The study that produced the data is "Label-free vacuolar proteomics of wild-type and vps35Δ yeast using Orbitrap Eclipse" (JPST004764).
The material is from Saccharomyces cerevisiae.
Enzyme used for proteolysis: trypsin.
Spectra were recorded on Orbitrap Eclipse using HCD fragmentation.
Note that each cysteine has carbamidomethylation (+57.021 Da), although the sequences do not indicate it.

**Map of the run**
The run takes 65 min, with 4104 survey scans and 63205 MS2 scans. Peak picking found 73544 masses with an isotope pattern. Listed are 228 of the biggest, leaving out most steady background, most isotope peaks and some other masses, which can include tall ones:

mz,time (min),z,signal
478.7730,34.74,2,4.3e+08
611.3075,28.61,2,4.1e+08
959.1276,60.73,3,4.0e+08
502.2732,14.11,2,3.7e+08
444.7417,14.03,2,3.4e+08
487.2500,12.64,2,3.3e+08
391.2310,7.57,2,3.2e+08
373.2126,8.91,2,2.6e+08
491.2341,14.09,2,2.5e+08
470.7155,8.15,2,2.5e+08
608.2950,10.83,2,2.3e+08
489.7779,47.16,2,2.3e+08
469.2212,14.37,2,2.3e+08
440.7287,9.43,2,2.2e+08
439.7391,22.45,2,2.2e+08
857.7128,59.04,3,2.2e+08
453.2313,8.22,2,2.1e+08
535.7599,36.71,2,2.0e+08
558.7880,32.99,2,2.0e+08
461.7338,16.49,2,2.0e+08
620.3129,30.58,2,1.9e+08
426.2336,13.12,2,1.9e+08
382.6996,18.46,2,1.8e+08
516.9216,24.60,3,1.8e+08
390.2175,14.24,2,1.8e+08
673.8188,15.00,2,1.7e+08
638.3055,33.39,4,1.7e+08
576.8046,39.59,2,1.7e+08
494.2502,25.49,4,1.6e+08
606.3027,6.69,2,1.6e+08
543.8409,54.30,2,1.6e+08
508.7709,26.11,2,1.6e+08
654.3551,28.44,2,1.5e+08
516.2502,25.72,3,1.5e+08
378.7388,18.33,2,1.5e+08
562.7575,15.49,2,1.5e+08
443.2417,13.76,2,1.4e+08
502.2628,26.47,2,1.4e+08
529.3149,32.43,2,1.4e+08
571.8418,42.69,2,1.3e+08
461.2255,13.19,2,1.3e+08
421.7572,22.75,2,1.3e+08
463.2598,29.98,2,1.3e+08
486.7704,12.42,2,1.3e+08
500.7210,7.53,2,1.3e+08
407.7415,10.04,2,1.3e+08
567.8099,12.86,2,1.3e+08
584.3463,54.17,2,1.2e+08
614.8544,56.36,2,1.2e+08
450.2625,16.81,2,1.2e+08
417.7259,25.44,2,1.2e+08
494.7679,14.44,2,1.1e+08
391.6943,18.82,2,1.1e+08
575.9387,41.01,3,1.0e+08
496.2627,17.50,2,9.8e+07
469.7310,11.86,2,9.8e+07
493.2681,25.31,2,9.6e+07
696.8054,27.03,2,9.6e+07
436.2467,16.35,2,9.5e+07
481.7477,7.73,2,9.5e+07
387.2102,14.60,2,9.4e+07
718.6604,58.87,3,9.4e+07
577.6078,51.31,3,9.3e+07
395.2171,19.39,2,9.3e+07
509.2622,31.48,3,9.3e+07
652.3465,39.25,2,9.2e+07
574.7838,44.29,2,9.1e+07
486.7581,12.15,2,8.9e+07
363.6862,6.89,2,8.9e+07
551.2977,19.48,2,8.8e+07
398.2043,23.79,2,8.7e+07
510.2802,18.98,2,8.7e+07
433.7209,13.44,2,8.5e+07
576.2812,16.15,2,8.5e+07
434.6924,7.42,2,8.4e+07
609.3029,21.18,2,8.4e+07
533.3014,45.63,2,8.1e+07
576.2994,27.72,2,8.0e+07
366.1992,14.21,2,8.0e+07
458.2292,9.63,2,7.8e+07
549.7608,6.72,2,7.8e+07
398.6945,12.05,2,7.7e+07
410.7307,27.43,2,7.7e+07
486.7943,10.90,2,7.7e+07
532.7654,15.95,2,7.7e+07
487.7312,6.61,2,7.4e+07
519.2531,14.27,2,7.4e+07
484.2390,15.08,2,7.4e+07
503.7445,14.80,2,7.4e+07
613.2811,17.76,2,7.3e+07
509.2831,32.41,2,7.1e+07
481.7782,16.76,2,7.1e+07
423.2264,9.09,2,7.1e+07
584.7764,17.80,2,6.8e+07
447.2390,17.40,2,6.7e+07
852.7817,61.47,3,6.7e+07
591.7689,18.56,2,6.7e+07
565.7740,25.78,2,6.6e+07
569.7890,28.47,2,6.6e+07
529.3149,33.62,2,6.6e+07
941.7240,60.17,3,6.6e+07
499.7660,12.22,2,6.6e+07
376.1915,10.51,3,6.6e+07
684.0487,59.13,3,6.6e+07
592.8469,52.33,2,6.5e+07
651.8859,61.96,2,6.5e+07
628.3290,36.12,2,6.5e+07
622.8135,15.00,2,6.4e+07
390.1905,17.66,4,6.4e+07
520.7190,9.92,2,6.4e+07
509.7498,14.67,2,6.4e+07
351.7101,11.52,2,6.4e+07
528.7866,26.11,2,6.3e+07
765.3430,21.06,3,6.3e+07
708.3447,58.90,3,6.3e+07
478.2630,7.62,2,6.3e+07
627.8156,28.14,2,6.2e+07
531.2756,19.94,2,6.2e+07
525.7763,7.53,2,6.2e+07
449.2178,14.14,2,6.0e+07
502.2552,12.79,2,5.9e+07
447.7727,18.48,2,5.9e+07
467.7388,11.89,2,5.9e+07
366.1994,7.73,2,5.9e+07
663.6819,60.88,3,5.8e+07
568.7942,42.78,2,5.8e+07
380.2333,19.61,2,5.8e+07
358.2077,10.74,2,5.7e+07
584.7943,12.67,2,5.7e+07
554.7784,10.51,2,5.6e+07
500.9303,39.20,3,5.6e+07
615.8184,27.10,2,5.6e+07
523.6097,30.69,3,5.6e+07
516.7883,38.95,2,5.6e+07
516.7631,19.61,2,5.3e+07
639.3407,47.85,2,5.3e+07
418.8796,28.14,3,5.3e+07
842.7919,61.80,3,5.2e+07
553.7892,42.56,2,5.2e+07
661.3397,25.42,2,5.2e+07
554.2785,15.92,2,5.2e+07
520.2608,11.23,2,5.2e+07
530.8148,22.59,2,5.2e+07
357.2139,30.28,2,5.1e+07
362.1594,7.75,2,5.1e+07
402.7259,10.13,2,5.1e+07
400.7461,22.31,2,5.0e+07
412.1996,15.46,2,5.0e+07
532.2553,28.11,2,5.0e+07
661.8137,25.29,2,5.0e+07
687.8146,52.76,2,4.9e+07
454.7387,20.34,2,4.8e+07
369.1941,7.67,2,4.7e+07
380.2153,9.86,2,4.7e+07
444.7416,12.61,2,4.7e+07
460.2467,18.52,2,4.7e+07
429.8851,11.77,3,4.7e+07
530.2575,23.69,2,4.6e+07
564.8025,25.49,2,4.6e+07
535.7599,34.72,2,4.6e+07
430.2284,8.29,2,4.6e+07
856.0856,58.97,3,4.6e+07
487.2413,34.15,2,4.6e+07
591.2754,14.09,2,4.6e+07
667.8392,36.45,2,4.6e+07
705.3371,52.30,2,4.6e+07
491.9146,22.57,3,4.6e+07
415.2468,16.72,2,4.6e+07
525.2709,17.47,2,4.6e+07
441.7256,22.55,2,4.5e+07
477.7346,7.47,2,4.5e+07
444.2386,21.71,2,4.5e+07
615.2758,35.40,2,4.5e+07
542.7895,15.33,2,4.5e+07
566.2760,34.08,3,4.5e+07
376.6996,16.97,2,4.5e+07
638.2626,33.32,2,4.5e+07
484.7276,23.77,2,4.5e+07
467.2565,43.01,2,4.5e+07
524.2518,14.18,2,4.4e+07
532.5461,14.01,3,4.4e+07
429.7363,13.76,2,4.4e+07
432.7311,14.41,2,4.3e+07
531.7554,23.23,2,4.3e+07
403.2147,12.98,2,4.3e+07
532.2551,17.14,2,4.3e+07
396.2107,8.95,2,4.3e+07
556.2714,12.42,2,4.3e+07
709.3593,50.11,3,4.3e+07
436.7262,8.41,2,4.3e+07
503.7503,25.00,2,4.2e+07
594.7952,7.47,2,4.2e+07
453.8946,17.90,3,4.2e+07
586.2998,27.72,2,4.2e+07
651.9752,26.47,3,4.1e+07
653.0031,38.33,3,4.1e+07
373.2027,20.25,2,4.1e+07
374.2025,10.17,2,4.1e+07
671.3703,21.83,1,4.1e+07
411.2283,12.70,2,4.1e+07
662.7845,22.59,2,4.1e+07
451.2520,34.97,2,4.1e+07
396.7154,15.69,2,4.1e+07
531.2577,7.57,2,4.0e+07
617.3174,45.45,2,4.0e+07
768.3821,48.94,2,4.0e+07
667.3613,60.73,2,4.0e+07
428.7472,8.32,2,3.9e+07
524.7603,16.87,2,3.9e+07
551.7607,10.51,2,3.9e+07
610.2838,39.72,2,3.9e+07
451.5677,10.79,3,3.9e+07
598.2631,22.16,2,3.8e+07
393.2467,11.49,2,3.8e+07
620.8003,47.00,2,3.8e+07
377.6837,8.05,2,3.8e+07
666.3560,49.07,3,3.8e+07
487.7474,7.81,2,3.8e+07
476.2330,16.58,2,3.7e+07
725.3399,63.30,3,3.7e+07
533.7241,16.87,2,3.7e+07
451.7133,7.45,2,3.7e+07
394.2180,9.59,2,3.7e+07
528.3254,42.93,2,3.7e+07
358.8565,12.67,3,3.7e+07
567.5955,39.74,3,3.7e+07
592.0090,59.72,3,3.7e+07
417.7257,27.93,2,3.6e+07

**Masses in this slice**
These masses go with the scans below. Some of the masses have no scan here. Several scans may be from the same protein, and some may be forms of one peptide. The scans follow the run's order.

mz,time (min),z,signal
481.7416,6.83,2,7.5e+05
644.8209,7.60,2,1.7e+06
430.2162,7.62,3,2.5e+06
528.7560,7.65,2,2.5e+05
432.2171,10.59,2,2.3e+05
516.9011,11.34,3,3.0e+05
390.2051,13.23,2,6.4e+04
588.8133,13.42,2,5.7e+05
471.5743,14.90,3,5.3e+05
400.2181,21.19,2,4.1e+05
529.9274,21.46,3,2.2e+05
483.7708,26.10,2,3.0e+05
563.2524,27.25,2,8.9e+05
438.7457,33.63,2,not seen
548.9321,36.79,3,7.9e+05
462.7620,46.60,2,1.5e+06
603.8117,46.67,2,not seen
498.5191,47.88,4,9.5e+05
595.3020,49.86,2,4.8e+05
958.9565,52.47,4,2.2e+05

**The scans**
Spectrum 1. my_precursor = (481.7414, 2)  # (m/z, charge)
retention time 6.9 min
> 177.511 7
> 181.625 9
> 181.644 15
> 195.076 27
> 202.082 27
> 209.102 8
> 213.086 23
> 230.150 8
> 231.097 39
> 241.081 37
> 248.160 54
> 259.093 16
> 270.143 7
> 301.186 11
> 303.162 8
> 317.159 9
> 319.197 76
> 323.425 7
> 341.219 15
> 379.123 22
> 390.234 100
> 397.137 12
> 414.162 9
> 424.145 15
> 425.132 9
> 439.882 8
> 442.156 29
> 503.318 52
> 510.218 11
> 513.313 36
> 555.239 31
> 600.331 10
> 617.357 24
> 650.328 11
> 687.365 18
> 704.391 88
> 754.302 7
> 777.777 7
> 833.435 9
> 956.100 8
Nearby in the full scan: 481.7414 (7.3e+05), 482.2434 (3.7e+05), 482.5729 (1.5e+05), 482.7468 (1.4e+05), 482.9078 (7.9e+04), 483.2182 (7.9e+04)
Peak assignments:
- y2 +TK, 248.160
- y3 +A, 319.197
- y4 +A, 390.234
- y5 +L, 503.318
- y6 +N, 617.357
- y7 +S, 704.391
- y8 +E, 833.435
- b2 +EE, 259.093
- y2-H2O, 230.150
- y3-H2O, 301.186
- y6-NH3, 600.331
- y7-NH3, 687.365
- b2-H2O, 241.081
- b4-H2O, 442.156
- b5-H2O, 555.239
- a2, 231.097
- internal SN, 202.082
Best candidate: EESNLAATK
Estimated probability: 99%
Source protein: Ubiquitin carboxyl-terminal hydrolase RPN11 (RPN11, P43588)

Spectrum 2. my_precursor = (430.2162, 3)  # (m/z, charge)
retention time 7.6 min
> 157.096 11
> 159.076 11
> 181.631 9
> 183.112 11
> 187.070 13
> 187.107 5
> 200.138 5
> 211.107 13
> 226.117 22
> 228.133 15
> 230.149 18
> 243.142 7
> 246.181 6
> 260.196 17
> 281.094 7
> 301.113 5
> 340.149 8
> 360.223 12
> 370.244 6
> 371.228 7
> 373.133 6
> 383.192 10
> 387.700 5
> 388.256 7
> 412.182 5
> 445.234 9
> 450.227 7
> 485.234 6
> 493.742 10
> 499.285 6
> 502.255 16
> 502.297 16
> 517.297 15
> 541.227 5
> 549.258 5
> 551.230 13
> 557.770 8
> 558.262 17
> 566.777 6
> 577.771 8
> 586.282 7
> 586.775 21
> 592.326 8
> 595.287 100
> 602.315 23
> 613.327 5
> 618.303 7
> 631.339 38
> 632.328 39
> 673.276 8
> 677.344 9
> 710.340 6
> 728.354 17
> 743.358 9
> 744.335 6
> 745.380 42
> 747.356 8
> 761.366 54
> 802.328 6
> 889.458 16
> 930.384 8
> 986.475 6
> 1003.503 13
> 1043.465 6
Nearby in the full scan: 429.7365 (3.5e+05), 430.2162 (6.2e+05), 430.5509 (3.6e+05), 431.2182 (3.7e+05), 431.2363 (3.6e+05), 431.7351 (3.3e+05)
Peak assignments:
- y2 +LK, 260.196
- y3 +Q, 388.256
- y4 +E, 517.297
- y5 +D, 632.328
- y6 +E, 761.366
- y7 +K, 889.458
- y7²⁺, 445.234
- y8 +N, 1003.503
- y8²⁺, 502.255
- y9²⁺ +E, 566.777
- y10²⁺ +G, 595.287
- b2 +VG, 157.096
- y3-H2O, 370.244
- y3-NH3, 371.228
- y4-H2O, 499.285
- y6-H2O, 743.358
- y6-NH3, 744.335
- y8-NH3, 986.475
- y8-NH3²⁺, 493.742
- y9-H2O²⁺, 557.770
- y9-NH3²⁺, 558.262
- y10-H2O²⁺, 586.282
- y10-NH3²⁺, 586.775
- internal GE-CO, 159.076
- internal GE, 187.070
- internal NK, 243.142
- internal GEN, 301.113
- internal DEQ, 373.133
Best candidate: VGENKEDEQLK
Estimated probability: 99%
Source protein: VPS10 homolog 1 (VTH1, P40438) (or a close relative)

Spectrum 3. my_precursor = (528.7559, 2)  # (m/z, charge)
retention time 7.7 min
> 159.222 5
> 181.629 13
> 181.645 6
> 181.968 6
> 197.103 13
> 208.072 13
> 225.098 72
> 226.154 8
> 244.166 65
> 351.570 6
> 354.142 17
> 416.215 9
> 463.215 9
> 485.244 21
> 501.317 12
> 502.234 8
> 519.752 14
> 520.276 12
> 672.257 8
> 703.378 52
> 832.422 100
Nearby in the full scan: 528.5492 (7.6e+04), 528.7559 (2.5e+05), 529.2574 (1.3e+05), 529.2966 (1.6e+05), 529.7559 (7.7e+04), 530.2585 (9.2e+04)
Peak assignments:
- y5, 501.317
- y7 +SD, 703.378
- y8 +E, 832.422
- y9²⁺ +H, 485.244
- b2 +SH, 225.098
- b3 +E, 354.142
- a2, 197.103
- precursor-H2O²⁺, 519.752
Best candidate: SHESDLAAAR
Estimated probability: 90%
Source protein: VPS10 homolog 1 (VTH1, P40438) (or a close relative)

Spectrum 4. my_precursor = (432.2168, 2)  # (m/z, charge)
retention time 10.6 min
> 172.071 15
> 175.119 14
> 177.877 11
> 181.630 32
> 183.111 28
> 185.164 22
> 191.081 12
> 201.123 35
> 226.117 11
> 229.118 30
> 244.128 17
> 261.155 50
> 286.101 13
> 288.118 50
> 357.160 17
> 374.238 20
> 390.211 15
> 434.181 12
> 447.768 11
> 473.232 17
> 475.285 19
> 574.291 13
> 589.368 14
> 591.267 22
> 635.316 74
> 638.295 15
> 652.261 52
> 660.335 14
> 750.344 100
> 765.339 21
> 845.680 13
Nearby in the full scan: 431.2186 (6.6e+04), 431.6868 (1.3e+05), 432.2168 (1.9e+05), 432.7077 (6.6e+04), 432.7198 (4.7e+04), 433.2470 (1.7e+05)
Peak assignments:
- y2 +NK, 261.155
- y3 +I, 374.238
- y4 +T, 475.285
- y5 +C, 635.316
- y6 +D, 750.344
- b2 +LD, 229.118
- y2-NH3, 244.128
- a2, 201.123
Best candidate: LDCTINK
Estimated probability: 99%
Source protein: U3 small nucleolar RNA-associated protein 5 (UTP5, Q04177)

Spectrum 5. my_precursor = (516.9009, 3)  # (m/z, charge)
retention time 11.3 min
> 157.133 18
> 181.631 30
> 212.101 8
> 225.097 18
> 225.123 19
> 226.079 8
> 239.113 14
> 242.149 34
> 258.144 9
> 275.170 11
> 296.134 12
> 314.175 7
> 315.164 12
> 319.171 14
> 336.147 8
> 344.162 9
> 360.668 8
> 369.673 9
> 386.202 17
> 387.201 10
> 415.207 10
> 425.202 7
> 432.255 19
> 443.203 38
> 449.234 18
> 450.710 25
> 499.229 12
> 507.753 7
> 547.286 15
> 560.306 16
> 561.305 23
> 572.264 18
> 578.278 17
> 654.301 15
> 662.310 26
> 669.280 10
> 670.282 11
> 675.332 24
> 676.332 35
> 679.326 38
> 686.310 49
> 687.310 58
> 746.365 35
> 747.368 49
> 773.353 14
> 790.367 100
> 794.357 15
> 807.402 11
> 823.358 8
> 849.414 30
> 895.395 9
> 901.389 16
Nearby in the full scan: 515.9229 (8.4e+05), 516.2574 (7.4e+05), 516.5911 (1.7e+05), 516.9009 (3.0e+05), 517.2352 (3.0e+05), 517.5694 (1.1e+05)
Peak assignments:
- y4, 449.234
- y4²⁺, 225.123
- y5 +E, 578.278
- y6 +T, 679.326
- y7 +D, 794.357
- y8 +T, 895.395
- b2 +TH, 239.113
- b3 +G, 296.134
- b4 +F, 443.203
- b6 +PN, 654.301
- a4, 415.207
Best candidate: THGFPNTDTETNSK
Estimated probability: 99%
Source protein: Nuclear protein localization protein 4 (NPL4, P33755)

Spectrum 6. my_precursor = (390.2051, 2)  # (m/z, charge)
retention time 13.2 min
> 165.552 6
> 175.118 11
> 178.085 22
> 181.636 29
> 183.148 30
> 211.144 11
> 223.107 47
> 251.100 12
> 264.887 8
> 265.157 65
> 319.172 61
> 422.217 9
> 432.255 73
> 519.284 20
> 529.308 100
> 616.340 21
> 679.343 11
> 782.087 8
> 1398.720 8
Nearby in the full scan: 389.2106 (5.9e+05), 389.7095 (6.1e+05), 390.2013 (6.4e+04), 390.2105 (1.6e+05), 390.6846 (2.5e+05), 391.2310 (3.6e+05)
Peak assignments:
- y1 +R, 175.118
- y3 +GS, 319.172
- y4 +L, 432.255
- y5 +P, 529.308
- y5²⁺, 265.157
- y6 +S, 616.340
- b2 +YS, 251.100
- a2, 223.107
- internal PL-CO, 183.148
- internal PL, 211.144
Best candidate: YSPLGSR
Estimated probability: 99%
Source protein: VPS10 homolog 1 (VTH1, P40438) (or a close relative)

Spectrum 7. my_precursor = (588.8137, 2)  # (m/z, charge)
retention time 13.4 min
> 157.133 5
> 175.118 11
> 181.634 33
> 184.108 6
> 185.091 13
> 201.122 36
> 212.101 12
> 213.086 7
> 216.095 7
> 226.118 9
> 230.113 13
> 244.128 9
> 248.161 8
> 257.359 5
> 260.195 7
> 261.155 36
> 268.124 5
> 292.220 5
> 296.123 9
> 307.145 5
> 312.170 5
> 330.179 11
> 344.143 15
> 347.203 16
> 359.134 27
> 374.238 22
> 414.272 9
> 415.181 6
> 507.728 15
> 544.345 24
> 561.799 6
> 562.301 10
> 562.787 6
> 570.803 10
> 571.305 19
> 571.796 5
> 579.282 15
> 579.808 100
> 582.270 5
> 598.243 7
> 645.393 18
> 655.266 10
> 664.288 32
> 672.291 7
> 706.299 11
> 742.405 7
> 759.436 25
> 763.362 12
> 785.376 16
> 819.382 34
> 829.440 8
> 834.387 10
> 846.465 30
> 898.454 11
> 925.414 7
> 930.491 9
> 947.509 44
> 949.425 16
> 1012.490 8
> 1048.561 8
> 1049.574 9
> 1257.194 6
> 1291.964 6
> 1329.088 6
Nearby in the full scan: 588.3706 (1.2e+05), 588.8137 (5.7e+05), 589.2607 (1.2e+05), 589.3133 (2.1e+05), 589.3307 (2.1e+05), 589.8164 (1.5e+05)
Peak assignments:
- y2 +NK, 261.155
- y3 +L, 374.238
- y5 +GL, 544.345
- y6 +T, 645.393
- y7 +N, 759.436
- y8 +S, 846.465
- y9 +T, 947.509
- y10 +T, 1048.561
- b2 +QT, 230.113
- y2-NH3, 244.128
- y7-NH3, 742.405
- y8-NH3, 829.440
- y9-NH3, 930.491
- b2-H2O, 212.101
- b2-NH3, 213.086
- b7-H2O, 672.291
- b8-H2O, 785.376
- b9-H2O, 898.454
- precursor-H2O²⁺, 579.808
- internal NT, 216.095
Best candidate: QTTSNTGLLNK
Estimated probability: 99%
Source protein: Ubiquitin carboxyl-terminal hydrolase RPN11 (RPN11, P43588)

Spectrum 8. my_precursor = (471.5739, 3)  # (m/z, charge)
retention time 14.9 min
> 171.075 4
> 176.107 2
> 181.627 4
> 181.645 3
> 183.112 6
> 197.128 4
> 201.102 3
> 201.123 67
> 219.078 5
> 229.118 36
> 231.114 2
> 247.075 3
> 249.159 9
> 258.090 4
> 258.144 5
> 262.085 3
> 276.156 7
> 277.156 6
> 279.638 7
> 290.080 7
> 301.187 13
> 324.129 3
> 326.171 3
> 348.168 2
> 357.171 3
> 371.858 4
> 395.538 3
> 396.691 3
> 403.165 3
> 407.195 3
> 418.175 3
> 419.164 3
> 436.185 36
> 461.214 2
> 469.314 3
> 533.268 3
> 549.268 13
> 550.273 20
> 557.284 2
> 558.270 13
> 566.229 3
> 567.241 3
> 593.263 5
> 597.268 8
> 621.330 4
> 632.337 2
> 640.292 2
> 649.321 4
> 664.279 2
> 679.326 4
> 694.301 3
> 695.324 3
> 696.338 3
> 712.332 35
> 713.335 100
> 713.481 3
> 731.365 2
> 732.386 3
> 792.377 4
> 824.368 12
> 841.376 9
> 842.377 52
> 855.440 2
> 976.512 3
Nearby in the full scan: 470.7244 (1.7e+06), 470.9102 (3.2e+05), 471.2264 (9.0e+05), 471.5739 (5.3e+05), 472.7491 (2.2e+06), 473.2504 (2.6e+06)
Peak assignments:
- y3 +PGK, 301.187
- y4 +C, 461.214
- y4²⁺, 231.114
- y5 +P, 558.270
- y5²⁺, 279.638
- y6 +H, 695.324
- y6²⁺, 348.168
- y7 +P, 792.377
- y7²⁺, 396.691
- y9 +LA, 976.512
- y10²⁺ +H, 557.284
- y10³⁺, 371.858
- y11³⁺ +A, 395.538
- b2 +LD, 229.118
- b6, 621.330
- b8 +PH, 855.440
- a2, 201.123
- internal DAH, 324.129
Best candidate: LDAHLAPHPCPGK
Estimated probability: 99%
Source protein: VPS10 homolog 1 (VTH1, P40438) (or a close relative)
Likely also present: VEYICEK, 2+, precursor 470.72. Ions: y2 276.156, y3 436.185, y4 549.268, y5 712.332, y6 841.376

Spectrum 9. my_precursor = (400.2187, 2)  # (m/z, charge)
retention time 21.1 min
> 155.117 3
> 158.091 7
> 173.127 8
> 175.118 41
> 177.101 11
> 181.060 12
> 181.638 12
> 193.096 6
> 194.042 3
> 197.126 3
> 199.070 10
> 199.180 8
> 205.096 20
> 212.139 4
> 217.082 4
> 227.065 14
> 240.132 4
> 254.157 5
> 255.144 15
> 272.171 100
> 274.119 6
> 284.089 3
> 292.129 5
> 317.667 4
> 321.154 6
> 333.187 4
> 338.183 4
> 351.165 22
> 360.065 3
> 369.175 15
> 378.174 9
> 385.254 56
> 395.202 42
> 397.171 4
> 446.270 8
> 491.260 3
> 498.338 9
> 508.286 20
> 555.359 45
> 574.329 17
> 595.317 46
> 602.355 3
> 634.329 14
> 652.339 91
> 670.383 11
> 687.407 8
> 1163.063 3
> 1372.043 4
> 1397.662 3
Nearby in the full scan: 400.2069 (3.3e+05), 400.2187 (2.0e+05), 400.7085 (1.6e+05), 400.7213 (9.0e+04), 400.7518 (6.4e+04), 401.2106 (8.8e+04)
Peak assignments:
- y1 +R, 175.118
- y2 +P, 272.171
- y3 +I, 385.254
- y4 +L, 498.338
- y5 +G, 555.359
- y6 +D, 670.383
- y1-NH3, 158.091
- y2-NH3, 255.144
- b2-H2O, 227.065
- b3-H2O, 284.089
- b4-H2O, 397.171
- a2, 217.082
Best candidate: EDGLIPR
Estimated probability: 99%
Source protein: Nuclear protein localization protein 4 (NPL4, P33755)

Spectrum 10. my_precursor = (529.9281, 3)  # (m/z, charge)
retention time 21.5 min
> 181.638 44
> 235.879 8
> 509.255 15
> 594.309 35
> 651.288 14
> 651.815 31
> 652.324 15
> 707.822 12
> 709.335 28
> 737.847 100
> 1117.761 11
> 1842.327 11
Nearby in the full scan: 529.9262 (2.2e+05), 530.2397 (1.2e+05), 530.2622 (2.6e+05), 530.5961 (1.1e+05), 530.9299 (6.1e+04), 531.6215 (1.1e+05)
Peak assignments:
- y8²⁺, 509.255
- y10²⁺ +GL, 594.309
- y11²⁺ +D, 651.815
- y12²⁺ +D, 709.335
- y13²⁺ +G, 737.847
Best candidate: LGDDGLIENNRTDR
Estimated probability: 90%
Source protein: VPS10 homolog 1 (VTH1, P40438) (or a close relative)

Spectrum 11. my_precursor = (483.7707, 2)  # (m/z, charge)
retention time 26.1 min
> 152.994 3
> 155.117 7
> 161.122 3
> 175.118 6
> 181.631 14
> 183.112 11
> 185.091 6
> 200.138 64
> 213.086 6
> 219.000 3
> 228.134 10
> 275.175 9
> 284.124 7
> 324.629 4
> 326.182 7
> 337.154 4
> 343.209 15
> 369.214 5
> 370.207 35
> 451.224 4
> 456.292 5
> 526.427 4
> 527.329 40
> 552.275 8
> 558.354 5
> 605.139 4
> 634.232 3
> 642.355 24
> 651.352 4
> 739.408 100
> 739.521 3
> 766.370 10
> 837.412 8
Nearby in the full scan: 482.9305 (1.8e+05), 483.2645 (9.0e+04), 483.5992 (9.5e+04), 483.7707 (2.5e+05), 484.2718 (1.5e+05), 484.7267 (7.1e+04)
Peak assignments:
- y1 +R, 175.118
- y3 +PA, 343.209
- y4 +L, 456.292
- y5 +A, 527.329
- y6 +D, 642.355
- y7 +P, 739.408
- y7²⁺, 370.207
- b2 +NI, 228.134
- y3-NH3, 326.182
- a2, 200.138
- internal PD-CO, 185.091
- internal PD, 213.086
- internal PDA, 284.124
Best candidate: NIPDALPAR
Estimated probability: 99%
Source protein: VPS10 homolog 1 (VTH1, P40438) (or a close relative)

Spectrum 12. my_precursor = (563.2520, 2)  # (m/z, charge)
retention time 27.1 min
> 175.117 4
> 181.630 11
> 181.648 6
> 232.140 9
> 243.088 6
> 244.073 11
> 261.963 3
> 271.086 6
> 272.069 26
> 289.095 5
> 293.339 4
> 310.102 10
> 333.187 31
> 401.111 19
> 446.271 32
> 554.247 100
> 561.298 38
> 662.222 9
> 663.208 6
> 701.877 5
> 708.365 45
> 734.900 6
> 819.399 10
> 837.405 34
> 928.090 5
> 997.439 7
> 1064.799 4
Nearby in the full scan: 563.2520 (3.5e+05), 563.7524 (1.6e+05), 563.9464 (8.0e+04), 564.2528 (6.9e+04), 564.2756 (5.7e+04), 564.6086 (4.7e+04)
Peak assignments:
- y1 +R, 175.117
- y2 +G, 232.140
- y3 +T, 333.187
- y4 +I, 446.271
- y5 +D, 561.298
- y6 +F, 708.365
- y7 +E, 837.405
- y8 +C, 997.439
- b2 +QC, 289.095
- y7-H2O, 819.399
- b2-H2O, 271.086
- b2-NH3, 272.069
- b3-NH3, 401.111
- b5-H2O, 662.222
- b5-NH3, 663.208
- precursor-H2O²⁺, 554.247
Best candidate: QCEFDITGR
Estimated probability: 99%
Source protein: VPS10 homolog 1 (VTH1, P40438) (or a close relative)

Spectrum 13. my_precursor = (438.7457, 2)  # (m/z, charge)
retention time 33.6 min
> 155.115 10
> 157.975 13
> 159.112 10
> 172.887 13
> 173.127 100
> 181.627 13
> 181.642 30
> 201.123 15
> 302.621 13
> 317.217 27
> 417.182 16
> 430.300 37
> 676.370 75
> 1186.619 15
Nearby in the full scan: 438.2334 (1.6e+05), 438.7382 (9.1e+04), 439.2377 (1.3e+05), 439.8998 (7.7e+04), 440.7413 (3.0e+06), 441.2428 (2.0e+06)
Peak assignments:
- y3 +GLK, 317.217
- y4 +L, 430.300
- y6 +MD, 676.370
- b2 +TV, 201.123
- a2, 173.127
- internal MDLG, 417.182
Best candidate: TVMDLGLK
Estimated probability: 90%
Source protein: Nuclear protein localization protein 4 (NPL4, P33755)

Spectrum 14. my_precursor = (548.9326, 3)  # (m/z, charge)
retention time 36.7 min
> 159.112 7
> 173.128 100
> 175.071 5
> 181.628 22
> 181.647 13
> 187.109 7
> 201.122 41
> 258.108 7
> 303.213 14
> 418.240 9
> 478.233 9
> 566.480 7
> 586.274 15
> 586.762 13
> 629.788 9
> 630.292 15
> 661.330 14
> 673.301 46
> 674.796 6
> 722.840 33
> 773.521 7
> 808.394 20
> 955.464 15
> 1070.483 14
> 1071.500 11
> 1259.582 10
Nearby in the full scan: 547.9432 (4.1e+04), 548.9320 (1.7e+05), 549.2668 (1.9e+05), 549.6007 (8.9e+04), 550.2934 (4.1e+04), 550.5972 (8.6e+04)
Peak assignments:
- y2 +RK, 303.213
- y3 +D, 418.240
- y5 +QD, 661.330
- y6 +F, 808.394
- y7 +F, 955.464
- y7²⁺, 478.233
- y8 +D, 1070.483
- y9²⁺ +T, 586.274
- y10²⁺ +S, 629.788
- y11²⁺ +S, 673.301
- y12²⁺ +V, 722.840
- b2 +SL, 201.122
- a2, 173.128
- internal VS-CO, 159.112
- internal SS, 175.071
- internal VS, 187.109
Best candidate: SLVSSTDFFQDDRK
Estimated probability: 99%
Source protein: VPS10 homolog 1 (VTH1, P40438) (or a close relative)

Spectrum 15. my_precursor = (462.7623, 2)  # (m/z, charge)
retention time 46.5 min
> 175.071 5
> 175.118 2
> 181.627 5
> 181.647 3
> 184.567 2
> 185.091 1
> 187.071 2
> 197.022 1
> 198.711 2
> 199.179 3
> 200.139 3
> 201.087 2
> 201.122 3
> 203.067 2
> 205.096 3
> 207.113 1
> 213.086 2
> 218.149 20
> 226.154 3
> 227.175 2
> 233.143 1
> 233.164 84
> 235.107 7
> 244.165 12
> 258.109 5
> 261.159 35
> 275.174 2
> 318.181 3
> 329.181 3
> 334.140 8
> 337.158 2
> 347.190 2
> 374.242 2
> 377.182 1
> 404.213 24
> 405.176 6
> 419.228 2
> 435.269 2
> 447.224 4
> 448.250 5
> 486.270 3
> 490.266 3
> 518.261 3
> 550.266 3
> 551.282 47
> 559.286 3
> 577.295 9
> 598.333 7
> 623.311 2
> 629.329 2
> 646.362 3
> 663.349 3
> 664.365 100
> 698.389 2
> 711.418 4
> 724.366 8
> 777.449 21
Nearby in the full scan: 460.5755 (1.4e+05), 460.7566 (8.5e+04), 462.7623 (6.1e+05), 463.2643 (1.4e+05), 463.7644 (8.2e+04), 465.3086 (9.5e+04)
Peak assignments:
- y2 +AK, 218.149
- y3 +E, 347.190
- y4 +G, 404.213
- y5 +F, 551.282
- y6 +L, 664.365
- y7 +L, 777.449
- b2 +FL, 261.159
- b3 +L, 374.242
- y2-H2O, 200.139
- y2-NH3, 201.122
- y3-H2O, 329.181
- a2, 233.164
- internal GE, 187.071
- internal LL-CO, 199.179
- internal EA, 201.087
- internal FG, 205.096
- internal LL, 227.175
- internal GEA, 258.109
- internal LFG, 318.181
- internal FGE, 334.140
- internal FGEA, 405.176
- internal LFGE, 447.224
Best candidate: FLLFGEAK
Estimated probability: 99%
Source protein: VPS10 homolog 1 (VTH1, P40438) (or a close relative)

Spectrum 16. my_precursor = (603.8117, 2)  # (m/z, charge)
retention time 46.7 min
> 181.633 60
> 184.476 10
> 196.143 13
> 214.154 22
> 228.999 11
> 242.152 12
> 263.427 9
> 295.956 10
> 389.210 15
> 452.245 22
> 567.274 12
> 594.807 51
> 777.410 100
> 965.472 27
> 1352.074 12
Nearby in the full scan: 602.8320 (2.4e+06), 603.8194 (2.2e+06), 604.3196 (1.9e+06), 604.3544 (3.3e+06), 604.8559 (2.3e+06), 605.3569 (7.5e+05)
Peak assignments:
- y4, 452.245
- y5 +D, 567.274
- y7 +PL, 777.410
- y7²⁺, 389.210
- y9 +GM, 965.472
- b2 +QL, 242.152
- a2, 214.154
- precursor-H2O²⁺, 594.807
Best candidate: QLGMPLDFSAK
Estimated probability: 90%
Source protein: VPS10 homolog 1 (VTH1, P40438) (or a close relative)

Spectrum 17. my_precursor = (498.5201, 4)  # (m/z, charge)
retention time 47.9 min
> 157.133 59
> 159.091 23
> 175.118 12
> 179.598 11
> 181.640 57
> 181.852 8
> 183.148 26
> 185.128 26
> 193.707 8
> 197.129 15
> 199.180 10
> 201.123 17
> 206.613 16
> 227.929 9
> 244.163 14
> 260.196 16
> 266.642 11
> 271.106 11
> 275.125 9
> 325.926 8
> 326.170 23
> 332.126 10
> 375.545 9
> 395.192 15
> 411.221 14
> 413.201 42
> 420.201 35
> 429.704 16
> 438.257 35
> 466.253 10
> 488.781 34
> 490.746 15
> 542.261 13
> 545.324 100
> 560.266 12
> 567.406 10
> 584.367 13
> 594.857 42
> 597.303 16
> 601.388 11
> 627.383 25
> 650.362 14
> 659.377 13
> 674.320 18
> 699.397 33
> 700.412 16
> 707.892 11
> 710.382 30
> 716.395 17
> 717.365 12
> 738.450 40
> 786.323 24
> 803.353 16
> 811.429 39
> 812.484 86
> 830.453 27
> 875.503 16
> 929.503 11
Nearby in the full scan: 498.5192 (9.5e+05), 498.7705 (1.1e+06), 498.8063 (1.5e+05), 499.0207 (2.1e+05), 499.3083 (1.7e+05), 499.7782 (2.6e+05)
Peak assignments:
- y2 +IK, 260.196
- y5 +LEV, 601.388
- y6 +H, 738.450
- y7 +H, 875.503
- y7²⁺, 438.257
- y8²⁺ +T, 488.781
- y9²⁺ +L, 545.324
- y10²⁺ +V, 594.857
- y11²⁺ +E, 659.377
- y12²⁺ +N, 716.395
- b3 +PID, 326.170
- b4 +S, 413.201
- b5 +F, 560.266
- b6 +N, 674.320
- b7 +E, 803.353
- y5-NH3, 584.367
- y11-H2O²⁺, 650.362
- y12-NH3²⁺, 707.892
- b4-H2O, 395.192
- b5-H2O, 542.261
- b7-NH3, 786.323
- a2, 183.148
- internal HH, 275.125
Best candidate: PIDSFNEVLTHHLEVIK
Estimated probability: 99%
Source protein: Replication factor A protein 2 (RFA2, P26754)

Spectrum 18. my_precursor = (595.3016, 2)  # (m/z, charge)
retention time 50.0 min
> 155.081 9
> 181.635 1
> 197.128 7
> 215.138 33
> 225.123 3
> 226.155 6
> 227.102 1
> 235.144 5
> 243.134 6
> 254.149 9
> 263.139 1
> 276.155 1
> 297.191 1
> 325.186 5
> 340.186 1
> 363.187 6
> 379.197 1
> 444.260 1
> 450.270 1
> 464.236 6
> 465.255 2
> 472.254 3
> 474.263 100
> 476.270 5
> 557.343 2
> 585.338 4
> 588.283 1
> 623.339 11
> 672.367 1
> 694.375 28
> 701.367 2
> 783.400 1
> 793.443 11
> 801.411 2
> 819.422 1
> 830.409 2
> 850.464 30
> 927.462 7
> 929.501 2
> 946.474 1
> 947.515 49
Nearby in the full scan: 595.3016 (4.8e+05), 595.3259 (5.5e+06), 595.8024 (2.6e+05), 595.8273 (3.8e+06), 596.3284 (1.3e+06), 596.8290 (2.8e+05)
Peak assignments:
- y4, 588.283
- y5 +I, 701.367
- y6 +E, 830.409
- y7 +P, 927.462
- y7²⁺, 464.236
- b2 +YV, 263.139
- a2, 235.144
Best candidate: YVPEIFYMK
Estimated probability: 90%
Source protein: Nuclear protein localization protein 4 (NPL4, P33755)

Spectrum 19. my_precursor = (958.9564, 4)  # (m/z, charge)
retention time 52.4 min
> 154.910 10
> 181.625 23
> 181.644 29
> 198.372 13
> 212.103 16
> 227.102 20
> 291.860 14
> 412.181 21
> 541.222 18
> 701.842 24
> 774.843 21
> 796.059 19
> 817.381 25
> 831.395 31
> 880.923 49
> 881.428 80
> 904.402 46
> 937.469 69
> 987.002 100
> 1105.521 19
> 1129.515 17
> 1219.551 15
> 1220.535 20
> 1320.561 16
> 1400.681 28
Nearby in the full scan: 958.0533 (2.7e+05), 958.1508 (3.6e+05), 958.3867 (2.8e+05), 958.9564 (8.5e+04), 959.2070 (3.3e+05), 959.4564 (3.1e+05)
Peak assignments:
- y7, 817.381
- y8 +S, 904.402
- y11 +DSI, 1219.551
- b14²⁺, 774.843
- b15²⁺ +L, 831.395
- b16²⁺ +V, 880.923
- b17²⁺ +L, 937.469
- b18²⁺ +V, 987.002
- internal PE, 227.102
- internal PENA, 412.181
- internal PENAE, 541.222
- b16²⁺ isotope, 881.428
Best candidate: KGPHQWEYGDHGGVLVLVPENAETDSISYSTDFGK
Estimated probability: 60%
Source protein: VPS10 homolog 1 (VTH1, P40438) (or a close relative), if the peptide is right

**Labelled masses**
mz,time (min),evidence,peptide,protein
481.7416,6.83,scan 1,EESNLAATK,RPN11
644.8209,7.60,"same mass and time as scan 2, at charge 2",VGENKEDEQLK,VTH1 (or a close relative)
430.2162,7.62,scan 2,VGENKEDEQLK,VTH1 (or a close relative)
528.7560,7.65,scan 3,SHESDLAAAR,VTH1 (or a close relative)
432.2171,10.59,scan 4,LDCTINK,UTP5
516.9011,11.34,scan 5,THGFPNTDTETNSK,NPL4
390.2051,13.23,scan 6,YSPLGSR,VTH1 (or a close relative)
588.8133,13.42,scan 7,QTTSNTGLLNK,RPN11
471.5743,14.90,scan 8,LDAHLAPHPCPGK,VTH1 (or a close relative)
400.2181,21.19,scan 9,EDGLIPR,NPL4
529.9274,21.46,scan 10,LGDDGLIENNRTDR,VTH1 (or a close relative)
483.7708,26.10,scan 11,NIPDALPAR,VTH1 (or a close relative)
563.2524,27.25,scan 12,QCEFDITGR,VTH1 (or a close relative)
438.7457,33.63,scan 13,TVMDLGLK,NPL4
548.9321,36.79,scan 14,SLVSSTDFFQDDRK,VTH1 (or a close relative)
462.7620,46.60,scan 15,FLLFGEAK,VTH1 (or a close relative)
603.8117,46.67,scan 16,QLGMPLDFSAK,VTH1 (or a close relative)
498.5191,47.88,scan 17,PIDSFNEVLTHHLEVIK,RFA2
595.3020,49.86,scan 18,YVPEIFYMK,NPL4
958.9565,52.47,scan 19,KGPHQWEYGDHGGVLVLVPENAETDSISYSTDFGK (uncertain),"VTH1 (or a close relative), if the peptide is right"

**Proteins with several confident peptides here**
- Scans 1 and 7: 2 peptides of Ubiquitin carboxyl-terminal hydrolase RPN11 (RPN11, P43588). These scans cover residues 172-182 and 234-242 of its 306 residues.
- Scans 2, 3, 6, 8, 10, 11, 12, 14, 15 and 16: 10 peptides of VPS10 homolog 1 (VTH1, P40438). These scans cover residues 801-811, 885-898, 1028-1038, 1195-1202, 1223-1231, 1238-1244, 1345-1357, 1409-1422, 1525-1533 and 1536-1545 of its 1549 residues. Each could also come from a close relative. Scan 19 may belong here too.
- Scans 5, 9, 13 and 18: 4 peptides of Nuclear protein localization protein 4 (NPL4, P33755). These scans cover residues 62-69, 125-131, 433-441 and 467-480 of its 580 residues.